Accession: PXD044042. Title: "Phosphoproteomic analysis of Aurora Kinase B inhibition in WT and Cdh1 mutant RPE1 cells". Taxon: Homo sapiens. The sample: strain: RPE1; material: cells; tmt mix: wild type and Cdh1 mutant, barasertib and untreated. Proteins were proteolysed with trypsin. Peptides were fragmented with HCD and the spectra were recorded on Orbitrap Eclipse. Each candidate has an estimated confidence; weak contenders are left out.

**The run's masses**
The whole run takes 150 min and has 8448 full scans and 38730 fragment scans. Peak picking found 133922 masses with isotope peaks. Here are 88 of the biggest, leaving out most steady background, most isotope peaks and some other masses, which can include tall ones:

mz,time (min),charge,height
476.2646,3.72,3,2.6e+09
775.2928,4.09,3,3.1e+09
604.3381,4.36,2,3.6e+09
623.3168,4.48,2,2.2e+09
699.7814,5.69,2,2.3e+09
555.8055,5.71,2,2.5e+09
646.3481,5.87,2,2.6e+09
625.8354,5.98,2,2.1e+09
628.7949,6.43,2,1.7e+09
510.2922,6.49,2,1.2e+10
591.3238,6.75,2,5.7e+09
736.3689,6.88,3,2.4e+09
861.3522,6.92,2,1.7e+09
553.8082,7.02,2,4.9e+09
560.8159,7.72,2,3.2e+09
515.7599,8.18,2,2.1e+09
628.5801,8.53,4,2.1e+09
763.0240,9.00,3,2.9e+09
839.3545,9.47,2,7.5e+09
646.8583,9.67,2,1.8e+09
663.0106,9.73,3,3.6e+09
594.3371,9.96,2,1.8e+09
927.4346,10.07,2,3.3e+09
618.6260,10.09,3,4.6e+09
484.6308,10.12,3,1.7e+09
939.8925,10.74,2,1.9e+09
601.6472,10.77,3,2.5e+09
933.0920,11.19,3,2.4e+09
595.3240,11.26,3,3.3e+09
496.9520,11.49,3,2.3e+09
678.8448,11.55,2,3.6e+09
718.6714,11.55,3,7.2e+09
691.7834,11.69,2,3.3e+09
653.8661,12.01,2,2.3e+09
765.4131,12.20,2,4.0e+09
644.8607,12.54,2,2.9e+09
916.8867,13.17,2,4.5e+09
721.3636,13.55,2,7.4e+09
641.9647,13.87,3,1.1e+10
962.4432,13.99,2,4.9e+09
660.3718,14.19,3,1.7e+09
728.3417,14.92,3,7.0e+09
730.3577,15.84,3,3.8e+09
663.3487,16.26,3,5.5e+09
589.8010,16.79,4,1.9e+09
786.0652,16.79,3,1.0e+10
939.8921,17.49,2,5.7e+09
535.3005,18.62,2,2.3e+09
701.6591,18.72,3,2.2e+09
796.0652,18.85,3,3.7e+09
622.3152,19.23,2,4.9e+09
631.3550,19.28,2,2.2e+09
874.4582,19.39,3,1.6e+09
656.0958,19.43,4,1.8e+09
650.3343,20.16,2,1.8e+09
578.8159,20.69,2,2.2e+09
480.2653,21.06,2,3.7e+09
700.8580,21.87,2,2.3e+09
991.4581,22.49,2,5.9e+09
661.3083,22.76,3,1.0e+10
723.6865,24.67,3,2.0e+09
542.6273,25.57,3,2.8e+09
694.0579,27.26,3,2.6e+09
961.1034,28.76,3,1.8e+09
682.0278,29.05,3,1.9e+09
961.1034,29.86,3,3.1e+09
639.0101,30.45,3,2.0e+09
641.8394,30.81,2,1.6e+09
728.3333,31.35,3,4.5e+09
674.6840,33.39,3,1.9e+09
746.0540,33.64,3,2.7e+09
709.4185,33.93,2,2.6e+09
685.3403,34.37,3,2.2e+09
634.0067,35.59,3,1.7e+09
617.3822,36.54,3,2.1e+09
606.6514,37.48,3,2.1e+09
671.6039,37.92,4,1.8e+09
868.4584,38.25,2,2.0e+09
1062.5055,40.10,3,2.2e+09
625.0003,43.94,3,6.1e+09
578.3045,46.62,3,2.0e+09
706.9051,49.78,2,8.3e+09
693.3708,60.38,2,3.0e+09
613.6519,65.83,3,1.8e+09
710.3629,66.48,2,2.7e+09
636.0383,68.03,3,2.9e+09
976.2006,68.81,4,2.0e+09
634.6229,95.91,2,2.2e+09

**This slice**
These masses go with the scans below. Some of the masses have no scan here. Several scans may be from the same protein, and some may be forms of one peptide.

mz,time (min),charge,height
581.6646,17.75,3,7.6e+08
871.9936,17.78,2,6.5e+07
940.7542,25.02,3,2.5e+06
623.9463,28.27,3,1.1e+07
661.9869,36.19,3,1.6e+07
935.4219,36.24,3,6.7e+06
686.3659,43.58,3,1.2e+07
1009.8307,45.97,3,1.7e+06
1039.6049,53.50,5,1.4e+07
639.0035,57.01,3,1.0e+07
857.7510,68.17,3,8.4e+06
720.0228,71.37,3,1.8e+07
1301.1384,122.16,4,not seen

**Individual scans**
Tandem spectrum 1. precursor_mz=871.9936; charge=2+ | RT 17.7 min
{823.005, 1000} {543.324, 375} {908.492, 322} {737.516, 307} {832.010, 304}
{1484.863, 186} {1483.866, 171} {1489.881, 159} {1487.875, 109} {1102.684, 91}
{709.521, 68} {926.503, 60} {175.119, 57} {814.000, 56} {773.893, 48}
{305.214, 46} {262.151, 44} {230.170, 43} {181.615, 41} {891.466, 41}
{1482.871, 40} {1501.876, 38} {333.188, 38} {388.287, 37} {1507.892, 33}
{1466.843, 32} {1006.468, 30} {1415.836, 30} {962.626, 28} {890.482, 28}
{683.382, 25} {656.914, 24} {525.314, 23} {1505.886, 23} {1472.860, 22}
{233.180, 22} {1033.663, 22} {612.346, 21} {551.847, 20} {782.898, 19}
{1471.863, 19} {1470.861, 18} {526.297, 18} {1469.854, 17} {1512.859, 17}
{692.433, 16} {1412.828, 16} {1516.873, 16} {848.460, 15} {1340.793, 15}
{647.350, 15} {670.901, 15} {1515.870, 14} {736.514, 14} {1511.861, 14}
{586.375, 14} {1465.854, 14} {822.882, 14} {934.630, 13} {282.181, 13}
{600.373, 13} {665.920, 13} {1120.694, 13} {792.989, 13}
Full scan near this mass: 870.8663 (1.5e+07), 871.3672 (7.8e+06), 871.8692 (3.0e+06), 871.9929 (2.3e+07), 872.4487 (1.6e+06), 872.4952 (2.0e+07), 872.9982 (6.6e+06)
Peak assignments: 175.119 (y1), 262.151 (y2), 333.188 (y3), 543.324 (y5), 1006.468 (y10), 737.516 (b1), 962.626 (b4), 1033.663 (b5), 525.314 (y5-H2O), 526.297 (y5-NH3), 612.346 (y6-H3PO4), 683.382 (y7-H3PO4), 908.492 (y10-H3PO4), 1102.684 (b6-H3PO4), 551.847 (b6-H3PO4++), 600.373 (b7-H3PO4++), 656.914 (b8-H3PO4++), 692.433 (b9-H3PO4++), 709.521 (a1), 934.630 (a4), 823.005 (precursor-H3PO4++), 282.181 (int PLA), 305.214 (cleaved tag)
Best hit: [TMTpro]-K[TMTpro]PGAAS[Phospho]PLASR
Match probability: 99%

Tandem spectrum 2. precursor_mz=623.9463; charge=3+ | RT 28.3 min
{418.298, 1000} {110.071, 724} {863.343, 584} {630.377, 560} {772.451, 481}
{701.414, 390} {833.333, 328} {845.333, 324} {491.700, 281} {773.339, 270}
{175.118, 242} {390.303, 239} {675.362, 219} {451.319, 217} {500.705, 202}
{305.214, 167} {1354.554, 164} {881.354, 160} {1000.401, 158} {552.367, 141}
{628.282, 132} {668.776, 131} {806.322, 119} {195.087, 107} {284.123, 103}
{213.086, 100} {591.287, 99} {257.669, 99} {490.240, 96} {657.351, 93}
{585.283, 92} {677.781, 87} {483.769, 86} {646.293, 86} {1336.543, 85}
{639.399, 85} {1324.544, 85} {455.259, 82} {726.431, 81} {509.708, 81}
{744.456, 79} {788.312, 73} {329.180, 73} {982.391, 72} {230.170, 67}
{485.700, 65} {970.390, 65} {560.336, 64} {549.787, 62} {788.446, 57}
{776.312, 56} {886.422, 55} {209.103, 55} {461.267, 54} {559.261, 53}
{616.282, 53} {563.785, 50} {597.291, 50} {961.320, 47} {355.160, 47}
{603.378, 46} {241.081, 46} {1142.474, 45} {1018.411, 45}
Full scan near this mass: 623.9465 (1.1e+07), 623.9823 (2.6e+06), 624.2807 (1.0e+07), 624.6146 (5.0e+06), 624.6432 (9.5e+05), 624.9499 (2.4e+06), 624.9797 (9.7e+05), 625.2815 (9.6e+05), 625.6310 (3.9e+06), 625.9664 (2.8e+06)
Peak assignments: 175.118 (y1), 490.240 (y3), 961.320 (y7), 418.298 (b1), 630.377 (b3), 701.414 (b4), 772.451 (b5), 455.259 (b6++), 483.769 (b7++), 563.785 (b8++), 559.261 (y4-H3PO4), 646.293 (y5-H3PO4), 806.322 (y6-H3PO4), 863.343 (y7-H3PO4), 1000.401 (y8-H3PO4), 500.705 (y8-H3PO4++), 1142.474 (y10-H3PO4), 1354.554 (y12-H3PO4), 677.781 (y12-H3PO4++), 390.303 (a1), 744.456 (a5), 591.287 (precursor-H3PO4+++), 195.087 (int HG), 209.103 (int AH), 213.086 (int PD), 284.123 (int PDA), 355.160 (int PDAA), 110.071 (Imm-H), 305.214 (cleaved tag)
Best hit: [TMTpro]-IPDAAHGC[Carbamidomethyl]SS[Phospho]WER
Match probability: 90%
Other contenders: [TMTpro]-IPDAAHGC[Carbamidomethyl]S[Phospho]SWER [10%]
These differ only in where the modification sits.

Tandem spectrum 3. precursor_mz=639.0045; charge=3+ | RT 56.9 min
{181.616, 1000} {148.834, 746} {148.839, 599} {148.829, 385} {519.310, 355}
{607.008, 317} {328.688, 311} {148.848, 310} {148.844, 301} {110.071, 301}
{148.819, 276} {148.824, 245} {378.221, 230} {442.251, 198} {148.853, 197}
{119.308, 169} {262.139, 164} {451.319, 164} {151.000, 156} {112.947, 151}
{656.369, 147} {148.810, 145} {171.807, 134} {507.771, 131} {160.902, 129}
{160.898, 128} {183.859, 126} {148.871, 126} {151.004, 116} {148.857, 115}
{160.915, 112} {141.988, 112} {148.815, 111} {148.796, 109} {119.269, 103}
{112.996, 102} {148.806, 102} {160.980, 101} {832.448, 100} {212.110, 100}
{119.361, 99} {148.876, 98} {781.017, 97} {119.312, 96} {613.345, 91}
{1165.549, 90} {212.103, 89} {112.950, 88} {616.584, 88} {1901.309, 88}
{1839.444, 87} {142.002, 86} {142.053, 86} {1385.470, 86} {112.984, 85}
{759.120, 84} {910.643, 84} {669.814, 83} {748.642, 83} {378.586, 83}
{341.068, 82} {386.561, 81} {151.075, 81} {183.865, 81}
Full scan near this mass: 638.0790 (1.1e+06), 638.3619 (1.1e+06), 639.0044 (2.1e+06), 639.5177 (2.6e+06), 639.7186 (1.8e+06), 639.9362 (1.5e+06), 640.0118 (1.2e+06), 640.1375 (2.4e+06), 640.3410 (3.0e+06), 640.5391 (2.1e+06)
Peak assignments: none
Best hit: no confident match

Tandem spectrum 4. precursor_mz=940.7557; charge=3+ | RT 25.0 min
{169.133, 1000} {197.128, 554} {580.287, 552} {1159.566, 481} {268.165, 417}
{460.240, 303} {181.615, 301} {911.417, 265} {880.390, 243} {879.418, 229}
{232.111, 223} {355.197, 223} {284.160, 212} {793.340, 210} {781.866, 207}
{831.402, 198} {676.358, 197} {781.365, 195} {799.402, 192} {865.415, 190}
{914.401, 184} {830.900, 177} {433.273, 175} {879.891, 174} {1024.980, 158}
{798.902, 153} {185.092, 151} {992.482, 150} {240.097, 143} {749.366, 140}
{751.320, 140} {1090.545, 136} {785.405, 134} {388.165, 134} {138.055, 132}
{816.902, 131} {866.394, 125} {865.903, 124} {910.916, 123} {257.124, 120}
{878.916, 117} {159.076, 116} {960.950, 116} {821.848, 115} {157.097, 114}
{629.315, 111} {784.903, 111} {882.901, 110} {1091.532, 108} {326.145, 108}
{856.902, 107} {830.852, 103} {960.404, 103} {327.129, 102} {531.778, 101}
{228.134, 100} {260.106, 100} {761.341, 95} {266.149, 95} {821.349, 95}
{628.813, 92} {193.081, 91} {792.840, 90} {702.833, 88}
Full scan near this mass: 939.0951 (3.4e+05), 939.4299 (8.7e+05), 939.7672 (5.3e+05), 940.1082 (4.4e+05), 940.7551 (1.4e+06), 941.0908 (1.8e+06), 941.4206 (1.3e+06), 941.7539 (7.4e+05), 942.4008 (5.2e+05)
Peak assignments: 193.081 (y2), 460.240 (y5), 433.273 (b1), 676.358 (b4), 1090.545 (b7), 751.320 (b10++), 879.891 (b13++), 1159.566 (b8-H3PO4), 580.287 (b8-H3PO4++), 628.813 (b9-H3PO4++), 792.840 (b11-H2O++), 781.365 (b12-H3PO4++), 821.349 (b12-H2O++), 821.848 (b12-NH3++), 830.900 (b13-H3PO4++), 910.916 (b14-H3PO4++), 266.149 (int SPV-H2O), 268.165 (int PVA), 284.160 (int SPV), 355.197 (int SPVA), 388.165 (int C[Carbamidomethyl]VQ), 629.315 (b9-H3PO4++ 13C), 781.866 (b12-H3PO4++ 13C), 831.402 (b13-H3PO4++ 13C), 880.390 (b13++ 13C), 911.417 (b14-H3PO4++ 13C)
Best hit: [TMTpro]-QGADREES[Phospho]PM[Oxidation]TGVC[Carbamidomethyl]VQQSPVASS
Match probability: 99%

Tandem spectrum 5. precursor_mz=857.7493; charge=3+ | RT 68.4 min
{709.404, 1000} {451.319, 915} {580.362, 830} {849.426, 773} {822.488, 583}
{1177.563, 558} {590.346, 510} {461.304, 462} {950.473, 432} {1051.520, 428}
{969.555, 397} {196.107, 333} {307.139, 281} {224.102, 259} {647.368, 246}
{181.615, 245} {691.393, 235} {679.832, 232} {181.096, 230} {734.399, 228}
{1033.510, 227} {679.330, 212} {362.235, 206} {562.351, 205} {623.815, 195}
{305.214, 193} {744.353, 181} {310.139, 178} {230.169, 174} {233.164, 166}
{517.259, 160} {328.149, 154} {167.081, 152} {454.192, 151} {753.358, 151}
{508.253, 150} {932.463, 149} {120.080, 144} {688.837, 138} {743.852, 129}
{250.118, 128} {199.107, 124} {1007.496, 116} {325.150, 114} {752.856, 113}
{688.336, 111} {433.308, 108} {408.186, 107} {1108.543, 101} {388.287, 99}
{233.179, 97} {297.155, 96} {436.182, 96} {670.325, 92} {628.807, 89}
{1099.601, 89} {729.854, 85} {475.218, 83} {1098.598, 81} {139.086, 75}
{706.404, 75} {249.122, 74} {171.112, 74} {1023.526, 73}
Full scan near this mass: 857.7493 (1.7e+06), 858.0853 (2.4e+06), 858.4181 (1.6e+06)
Peak assignments: 451.319 (y1), 688.837 (y9++), 590.346 (b3), 647.368 (b4), 734.399 (b5), 1007.496 (b8), 433.308 (y1-H2O), 679.832 (y9-H2O++), 562.351 (a3), 706.404 (a5), 305.214 (cleaved tag)
Best hit: [TMTpro]-DGLGSSGEMGSM[Oxidation]DEAGYRK[TMTpro]
Match probability: 45%
Other contenders: [TMTpro]-DGLGSSGEM[Oxidation]GSMDEAGYRK[TMTpro] [15%]
These differ only in where the modification sits.

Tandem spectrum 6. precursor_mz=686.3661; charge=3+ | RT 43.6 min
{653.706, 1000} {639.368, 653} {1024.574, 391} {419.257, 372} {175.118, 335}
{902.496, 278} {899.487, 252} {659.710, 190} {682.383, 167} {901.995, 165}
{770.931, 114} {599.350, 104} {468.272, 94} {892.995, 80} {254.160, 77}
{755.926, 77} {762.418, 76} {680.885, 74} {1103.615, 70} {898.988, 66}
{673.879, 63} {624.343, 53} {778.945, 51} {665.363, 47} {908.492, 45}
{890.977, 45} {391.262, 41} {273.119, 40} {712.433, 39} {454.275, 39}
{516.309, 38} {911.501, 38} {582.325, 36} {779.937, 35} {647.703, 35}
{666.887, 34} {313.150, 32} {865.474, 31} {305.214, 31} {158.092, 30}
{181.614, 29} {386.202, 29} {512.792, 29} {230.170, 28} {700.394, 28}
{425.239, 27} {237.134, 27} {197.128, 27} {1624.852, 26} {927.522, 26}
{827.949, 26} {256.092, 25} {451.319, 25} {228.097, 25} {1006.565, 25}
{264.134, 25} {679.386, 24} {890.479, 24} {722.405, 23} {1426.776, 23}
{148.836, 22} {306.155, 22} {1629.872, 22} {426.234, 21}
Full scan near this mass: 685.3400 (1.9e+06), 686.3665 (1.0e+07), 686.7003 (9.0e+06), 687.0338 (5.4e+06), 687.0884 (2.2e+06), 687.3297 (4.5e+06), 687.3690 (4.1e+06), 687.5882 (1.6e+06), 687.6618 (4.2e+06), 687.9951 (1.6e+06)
Peak assignments: 175.118 (y1), 599.350 (y5), 712.433 (y6), 927.522 (y8), 1024.574 (y9), 512.792 (y9++), 639.368 (y11++), 419.257 (b1), 516.309 (b2), 158.092 (y1-NH3), 273.119 (y2-NH3), 386.202 (y3-NH3), 582.325 (y5-NH3), 1006.565 (y9-H2O), 673.879 (y12-H3PO4++), 722.405 (y13-H3PO4++), 770.931 (y14-H3PO4++), 682.383 (b4-H3PO4), 468.272 (b6-H3PO4++), 624.343 (b9-H3PO4++), 680.885 (b10-H3PO4++), 778.945 (b12-H3PO4++), 892.995 (b14-H3PO4++), 391.262 (a1), 653.706 (precursor-H3PO4+++), 197.128 (int PV), 254.160 (int PR), 313.150 (int PSQ), 425.239 (int PVLD), 426.234 (int PSQL), 679.386 (int PRPSQL), 305.214 (cleaved tag)
Best hit: [TMTpro]-NPPS[Phospho]PRPSQLPVLDR
Match probability: 99%

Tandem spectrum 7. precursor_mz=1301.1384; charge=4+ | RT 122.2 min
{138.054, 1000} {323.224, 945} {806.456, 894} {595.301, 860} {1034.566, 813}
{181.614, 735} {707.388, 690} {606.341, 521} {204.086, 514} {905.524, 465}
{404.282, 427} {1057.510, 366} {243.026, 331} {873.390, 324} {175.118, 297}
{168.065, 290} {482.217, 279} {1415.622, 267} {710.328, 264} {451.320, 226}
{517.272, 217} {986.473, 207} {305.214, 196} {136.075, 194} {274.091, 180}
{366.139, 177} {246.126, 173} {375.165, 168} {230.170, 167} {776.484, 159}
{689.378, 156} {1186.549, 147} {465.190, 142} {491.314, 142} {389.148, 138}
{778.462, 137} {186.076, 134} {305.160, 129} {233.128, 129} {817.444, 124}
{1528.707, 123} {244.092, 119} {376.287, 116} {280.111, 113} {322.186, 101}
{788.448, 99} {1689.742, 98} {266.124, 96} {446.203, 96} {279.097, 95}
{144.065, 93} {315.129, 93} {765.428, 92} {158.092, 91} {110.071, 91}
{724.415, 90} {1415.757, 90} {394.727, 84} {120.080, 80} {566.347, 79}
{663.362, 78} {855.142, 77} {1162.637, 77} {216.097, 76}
Peak assignments: none
Best hit: no peptide assigned

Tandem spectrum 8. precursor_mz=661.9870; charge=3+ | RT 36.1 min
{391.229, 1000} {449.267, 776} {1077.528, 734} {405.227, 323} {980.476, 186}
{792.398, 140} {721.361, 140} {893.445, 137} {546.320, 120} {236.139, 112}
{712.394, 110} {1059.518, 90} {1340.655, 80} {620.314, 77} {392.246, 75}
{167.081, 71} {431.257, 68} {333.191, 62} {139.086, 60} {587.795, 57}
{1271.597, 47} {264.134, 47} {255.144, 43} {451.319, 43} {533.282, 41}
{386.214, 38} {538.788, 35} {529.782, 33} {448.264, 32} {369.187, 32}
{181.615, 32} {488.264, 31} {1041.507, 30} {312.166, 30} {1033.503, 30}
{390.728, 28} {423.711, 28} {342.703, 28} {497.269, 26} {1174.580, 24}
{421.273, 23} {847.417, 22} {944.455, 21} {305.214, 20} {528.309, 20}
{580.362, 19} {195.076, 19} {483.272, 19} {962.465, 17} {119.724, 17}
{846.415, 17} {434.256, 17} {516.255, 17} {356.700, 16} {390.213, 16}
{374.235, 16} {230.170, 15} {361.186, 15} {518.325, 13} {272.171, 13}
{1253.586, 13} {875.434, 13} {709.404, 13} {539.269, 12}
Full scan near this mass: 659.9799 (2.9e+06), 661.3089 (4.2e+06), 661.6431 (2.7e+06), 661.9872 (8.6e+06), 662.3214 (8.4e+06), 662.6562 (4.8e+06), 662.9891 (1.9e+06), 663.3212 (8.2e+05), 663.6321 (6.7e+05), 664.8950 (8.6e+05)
Peak assignments: 272.171 (y2), 386.214 (y4), 533.282 (y5), 620.314 (y6), 721.361 (y7), 361.186 (y7++), 792.398 (y8), 893.445 (y9), 980.476 (y10), 1077.528 (y11), 539.269 (y11++), 1174.580 (y12), 587.795 (y12++), 392.246 (b1), 449.267 (b2), 546.320 (b3), 255.144 (y2-NH3), 312.166 (y3-NH3), 369.187 (y4-NH3), 516.255 (y5-NH3), 875.434 (y9-H2O), 962.465 (y10-H2O), 1059.518 (y11-H2O), 1340.655 (y14-H3PO4), 431.257 (b2-H2O), 528.309 (b3-H2O), 712.394 (b5-H3PO4), 421.273 (a2), 518.325 (a3), 305.214 (cleaved tag)
Best hit: [TMTpro]-SGPPS[Phospho]PPSTATSFGGPR
Match probability: 99%

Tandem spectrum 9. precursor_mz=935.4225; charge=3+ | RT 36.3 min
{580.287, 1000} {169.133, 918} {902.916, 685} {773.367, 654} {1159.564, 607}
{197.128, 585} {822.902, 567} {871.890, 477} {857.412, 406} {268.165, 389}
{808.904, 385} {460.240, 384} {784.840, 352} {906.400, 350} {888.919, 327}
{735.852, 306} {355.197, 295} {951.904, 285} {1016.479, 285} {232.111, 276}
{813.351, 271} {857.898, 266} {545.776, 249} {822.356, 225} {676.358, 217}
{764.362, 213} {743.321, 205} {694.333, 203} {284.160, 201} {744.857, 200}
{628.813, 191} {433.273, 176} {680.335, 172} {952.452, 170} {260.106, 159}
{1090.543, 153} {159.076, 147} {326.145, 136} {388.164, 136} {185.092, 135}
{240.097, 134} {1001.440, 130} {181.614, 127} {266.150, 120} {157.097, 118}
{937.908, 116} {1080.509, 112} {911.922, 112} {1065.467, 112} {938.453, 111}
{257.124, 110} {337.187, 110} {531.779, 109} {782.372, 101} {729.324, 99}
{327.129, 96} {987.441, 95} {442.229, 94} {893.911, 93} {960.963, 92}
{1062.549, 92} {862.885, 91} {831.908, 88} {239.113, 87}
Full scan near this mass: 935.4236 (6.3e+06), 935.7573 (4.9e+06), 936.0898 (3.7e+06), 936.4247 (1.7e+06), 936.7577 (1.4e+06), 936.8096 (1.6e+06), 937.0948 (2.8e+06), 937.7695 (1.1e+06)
Compared with scan 4, the neutral mass is about 16.00 Da lighter. Shared peaks include that scan's b1, b4, b7 and y5. Shifted by that mass, divided by the ion's charge: scan 4's b10++ to 743.321, b13++ to 871.890.
Peak assignments: 460.240 (y5), 433.273 (b1), 676.358 (b4), 1090.543 (b7), 545.776 (b7++), 743.321 (b10++), 822.356 (b12++), 871.890 (b13++), 951.904 (b14++), 1001.440 (b15++), 1065.467 (b16++), 442.229 (y5-H2O), 1159.564 (b8-H3PO4), 580.287 (b8-H3PO4++), 628.813 (b9-H3PO4++), 694.333 (b10-H3PO4++), 744.857 (b11-H3PO4++), 784.840 (b11-H2O++), 773.367 (b12-H3PO4++), 813.351 (b12-H2O++), 822.902 (b13-H3PO4++), 862.885 (b13-H2O++), 902.916 (b14-H3PO4++), 952.452 (b15-H3PO4++), 1016.479 (b16-H3PO4++), 1080.509 (b17-H3PO4++), 1062.549 (a7), 157.097 (int GV), 159.076 (int TG), 169.133 (int PV-CO), 185.092 (int SP), 197.128 (int PV), 232.111 (int VC[Carbamidomethyl]-CO), 257.124 (int QQ), 260.106 (int VC[Carbamidomethyl]), 266.150 (int SPV-H2O), 268.165 (int PVA), 284.160 (int SPV), 355.197 (int SPVA), 388.164 (int C[Carbamidomethyl]VQ)
Best hit: [TMTpro]-QGADREES[Phospho]PMTGVC[Carbamidomethyl]VQQSPVASS
Match probability: 99%

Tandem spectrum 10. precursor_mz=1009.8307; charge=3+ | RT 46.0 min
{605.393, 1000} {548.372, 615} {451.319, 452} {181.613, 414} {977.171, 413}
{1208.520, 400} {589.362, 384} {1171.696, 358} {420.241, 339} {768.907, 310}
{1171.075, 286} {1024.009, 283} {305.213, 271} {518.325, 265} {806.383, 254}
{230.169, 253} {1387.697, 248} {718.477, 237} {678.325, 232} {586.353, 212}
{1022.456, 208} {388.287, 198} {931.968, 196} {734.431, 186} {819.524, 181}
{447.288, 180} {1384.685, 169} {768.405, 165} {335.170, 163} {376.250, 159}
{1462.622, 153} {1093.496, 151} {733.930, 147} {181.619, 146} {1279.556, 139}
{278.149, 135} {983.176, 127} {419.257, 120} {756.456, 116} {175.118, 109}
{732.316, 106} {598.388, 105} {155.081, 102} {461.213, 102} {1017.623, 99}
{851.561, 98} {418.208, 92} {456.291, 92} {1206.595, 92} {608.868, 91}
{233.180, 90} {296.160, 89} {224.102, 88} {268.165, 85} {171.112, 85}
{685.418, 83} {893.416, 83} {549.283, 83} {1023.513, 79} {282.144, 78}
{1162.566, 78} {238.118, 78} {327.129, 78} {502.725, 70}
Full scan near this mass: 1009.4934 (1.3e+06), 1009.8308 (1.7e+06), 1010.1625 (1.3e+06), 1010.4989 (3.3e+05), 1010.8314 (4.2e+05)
Peak assignments: 451.319 (y1), 548.372 (y2), 605.393 (y3), 718.477 (y4), 819.524 (y5), 1017.623 (y7), 1171.696 (y9), 586.353 (y9++), 733.930 (y12++), 420.241 (b1), 549.283 (b2), 678.325 (b3), 806.383 (b4), 893.416 (b5), 1022.456 (b6), 1093.496 (b7), 1208.520 (b8), 1279.556 (b9), 1462.622 (b12-H3PO4), 155.081 (int GP), 171.112 (int LG), 268.165 (int LGP), 278.149 (int PPT-H2O), 296.160 (int PPT), 305.213 (cleaved tag), 734.431 (y12++ 13C)
Best hit: [TMTpro]-DEEQSEADAGS[Phospho]GPPTPGPTTLGPK[TMTpro] isolated at M+1
Match probability: 80%
Other contenders: [TMTpro]-DEEQSEADAGSGPPT[Phospho]PGPTTLGPK[TMTpro] isolated at M+1 [5%]
These differ only in where the modification sits.

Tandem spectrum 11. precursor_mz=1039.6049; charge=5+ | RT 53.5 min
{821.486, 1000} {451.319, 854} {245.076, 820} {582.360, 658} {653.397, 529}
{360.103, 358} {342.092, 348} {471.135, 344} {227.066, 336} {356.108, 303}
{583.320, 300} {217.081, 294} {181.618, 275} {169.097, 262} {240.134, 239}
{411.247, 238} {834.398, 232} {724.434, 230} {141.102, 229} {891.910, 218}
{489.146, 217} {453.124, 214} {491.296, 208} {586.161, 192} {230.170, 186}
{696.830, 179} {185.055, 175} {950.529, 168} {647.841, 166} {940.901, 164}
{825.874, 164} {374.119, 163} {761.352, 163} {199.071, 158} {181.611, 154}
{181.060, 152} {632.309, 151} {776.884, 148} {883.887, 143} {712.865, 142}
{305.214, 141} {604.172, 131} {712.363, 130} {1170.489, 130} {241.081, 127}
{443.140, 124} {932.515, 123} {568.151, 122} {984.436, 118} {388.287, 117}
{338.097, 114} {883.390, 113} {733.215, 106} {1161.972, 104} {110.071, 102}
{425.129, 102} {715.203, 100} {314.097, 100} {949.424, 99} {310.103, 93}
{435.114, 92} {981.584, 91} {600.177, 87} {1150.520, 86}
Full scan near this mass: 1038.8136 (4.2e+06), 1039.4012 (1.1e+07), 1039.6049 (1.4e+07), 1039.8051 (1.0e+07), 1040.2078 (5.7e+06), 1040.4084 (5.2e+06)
Peak assignments: none
Best hit: none found

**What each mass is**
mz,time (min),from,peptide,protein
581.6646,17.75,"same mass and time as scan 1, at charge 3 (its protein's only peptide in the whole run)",[TMTpro]-K[TMTpro]PGAAS[Phospho]PLASR,PCDHGC3 (rests on one peptide)
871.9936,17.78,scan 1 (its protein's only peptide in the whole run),[TMTpro]-K[TMTpro]PGAAS[Phospho]PLASR,PCDHGC3 (rests on one peptide)
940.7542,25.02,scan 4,[TMTpro]-QGADREES[Phospho]PM[Oxidation]TGVC[Carbamidomethyl]VQQSPVASS,DYRK1A
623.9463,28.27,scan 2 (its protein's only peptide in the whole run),[TMTpro]-IPDAAHGC[Carbamidomethyl]SS[Phospho]WER (site uncertain),C8orf58 (rests on one peptide)
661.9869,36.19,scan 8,[TMTpro]-SGPPS[Phospho]PPSTATSFGGPR,SRCAP
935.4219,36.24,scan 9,[TMTpro]-QGADREES[Phospho]PMTGVC[Carbamidomethyl]VQQSPVASS,DYRK1A
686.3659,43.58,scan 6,[TMTpro]-NPPS[Phospho]PRPSQLPVLDR,SRCAP
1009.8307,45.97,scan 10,[TMTpro]-DEEQSEADAGS[Phospho]GPPTPGPTTLGPK[TMTpro] isolated at M+1 (site uncertain),SRCAP
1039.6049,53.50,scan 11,unassigned,-
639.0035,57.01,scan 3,unassigned,-
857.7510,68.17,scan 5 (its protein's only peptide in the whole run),[TMTpro]-DGLGSSGEMGSM[Oxidation]DEAGYRK[TMTpro] (only a guess),"IGFN1, if the peptide is right (rests on one peptide)"
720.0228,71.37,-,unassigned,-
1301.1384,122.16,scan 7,unassigned,-

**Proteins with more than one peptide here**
- Scans 6, 8 and 10: 3 peptides of Helicase SRCAP (SRCAP, Q6ZRS2). These scans cover residues 558-581, 1855-1871 and 3013-3027 of its 3230 residues.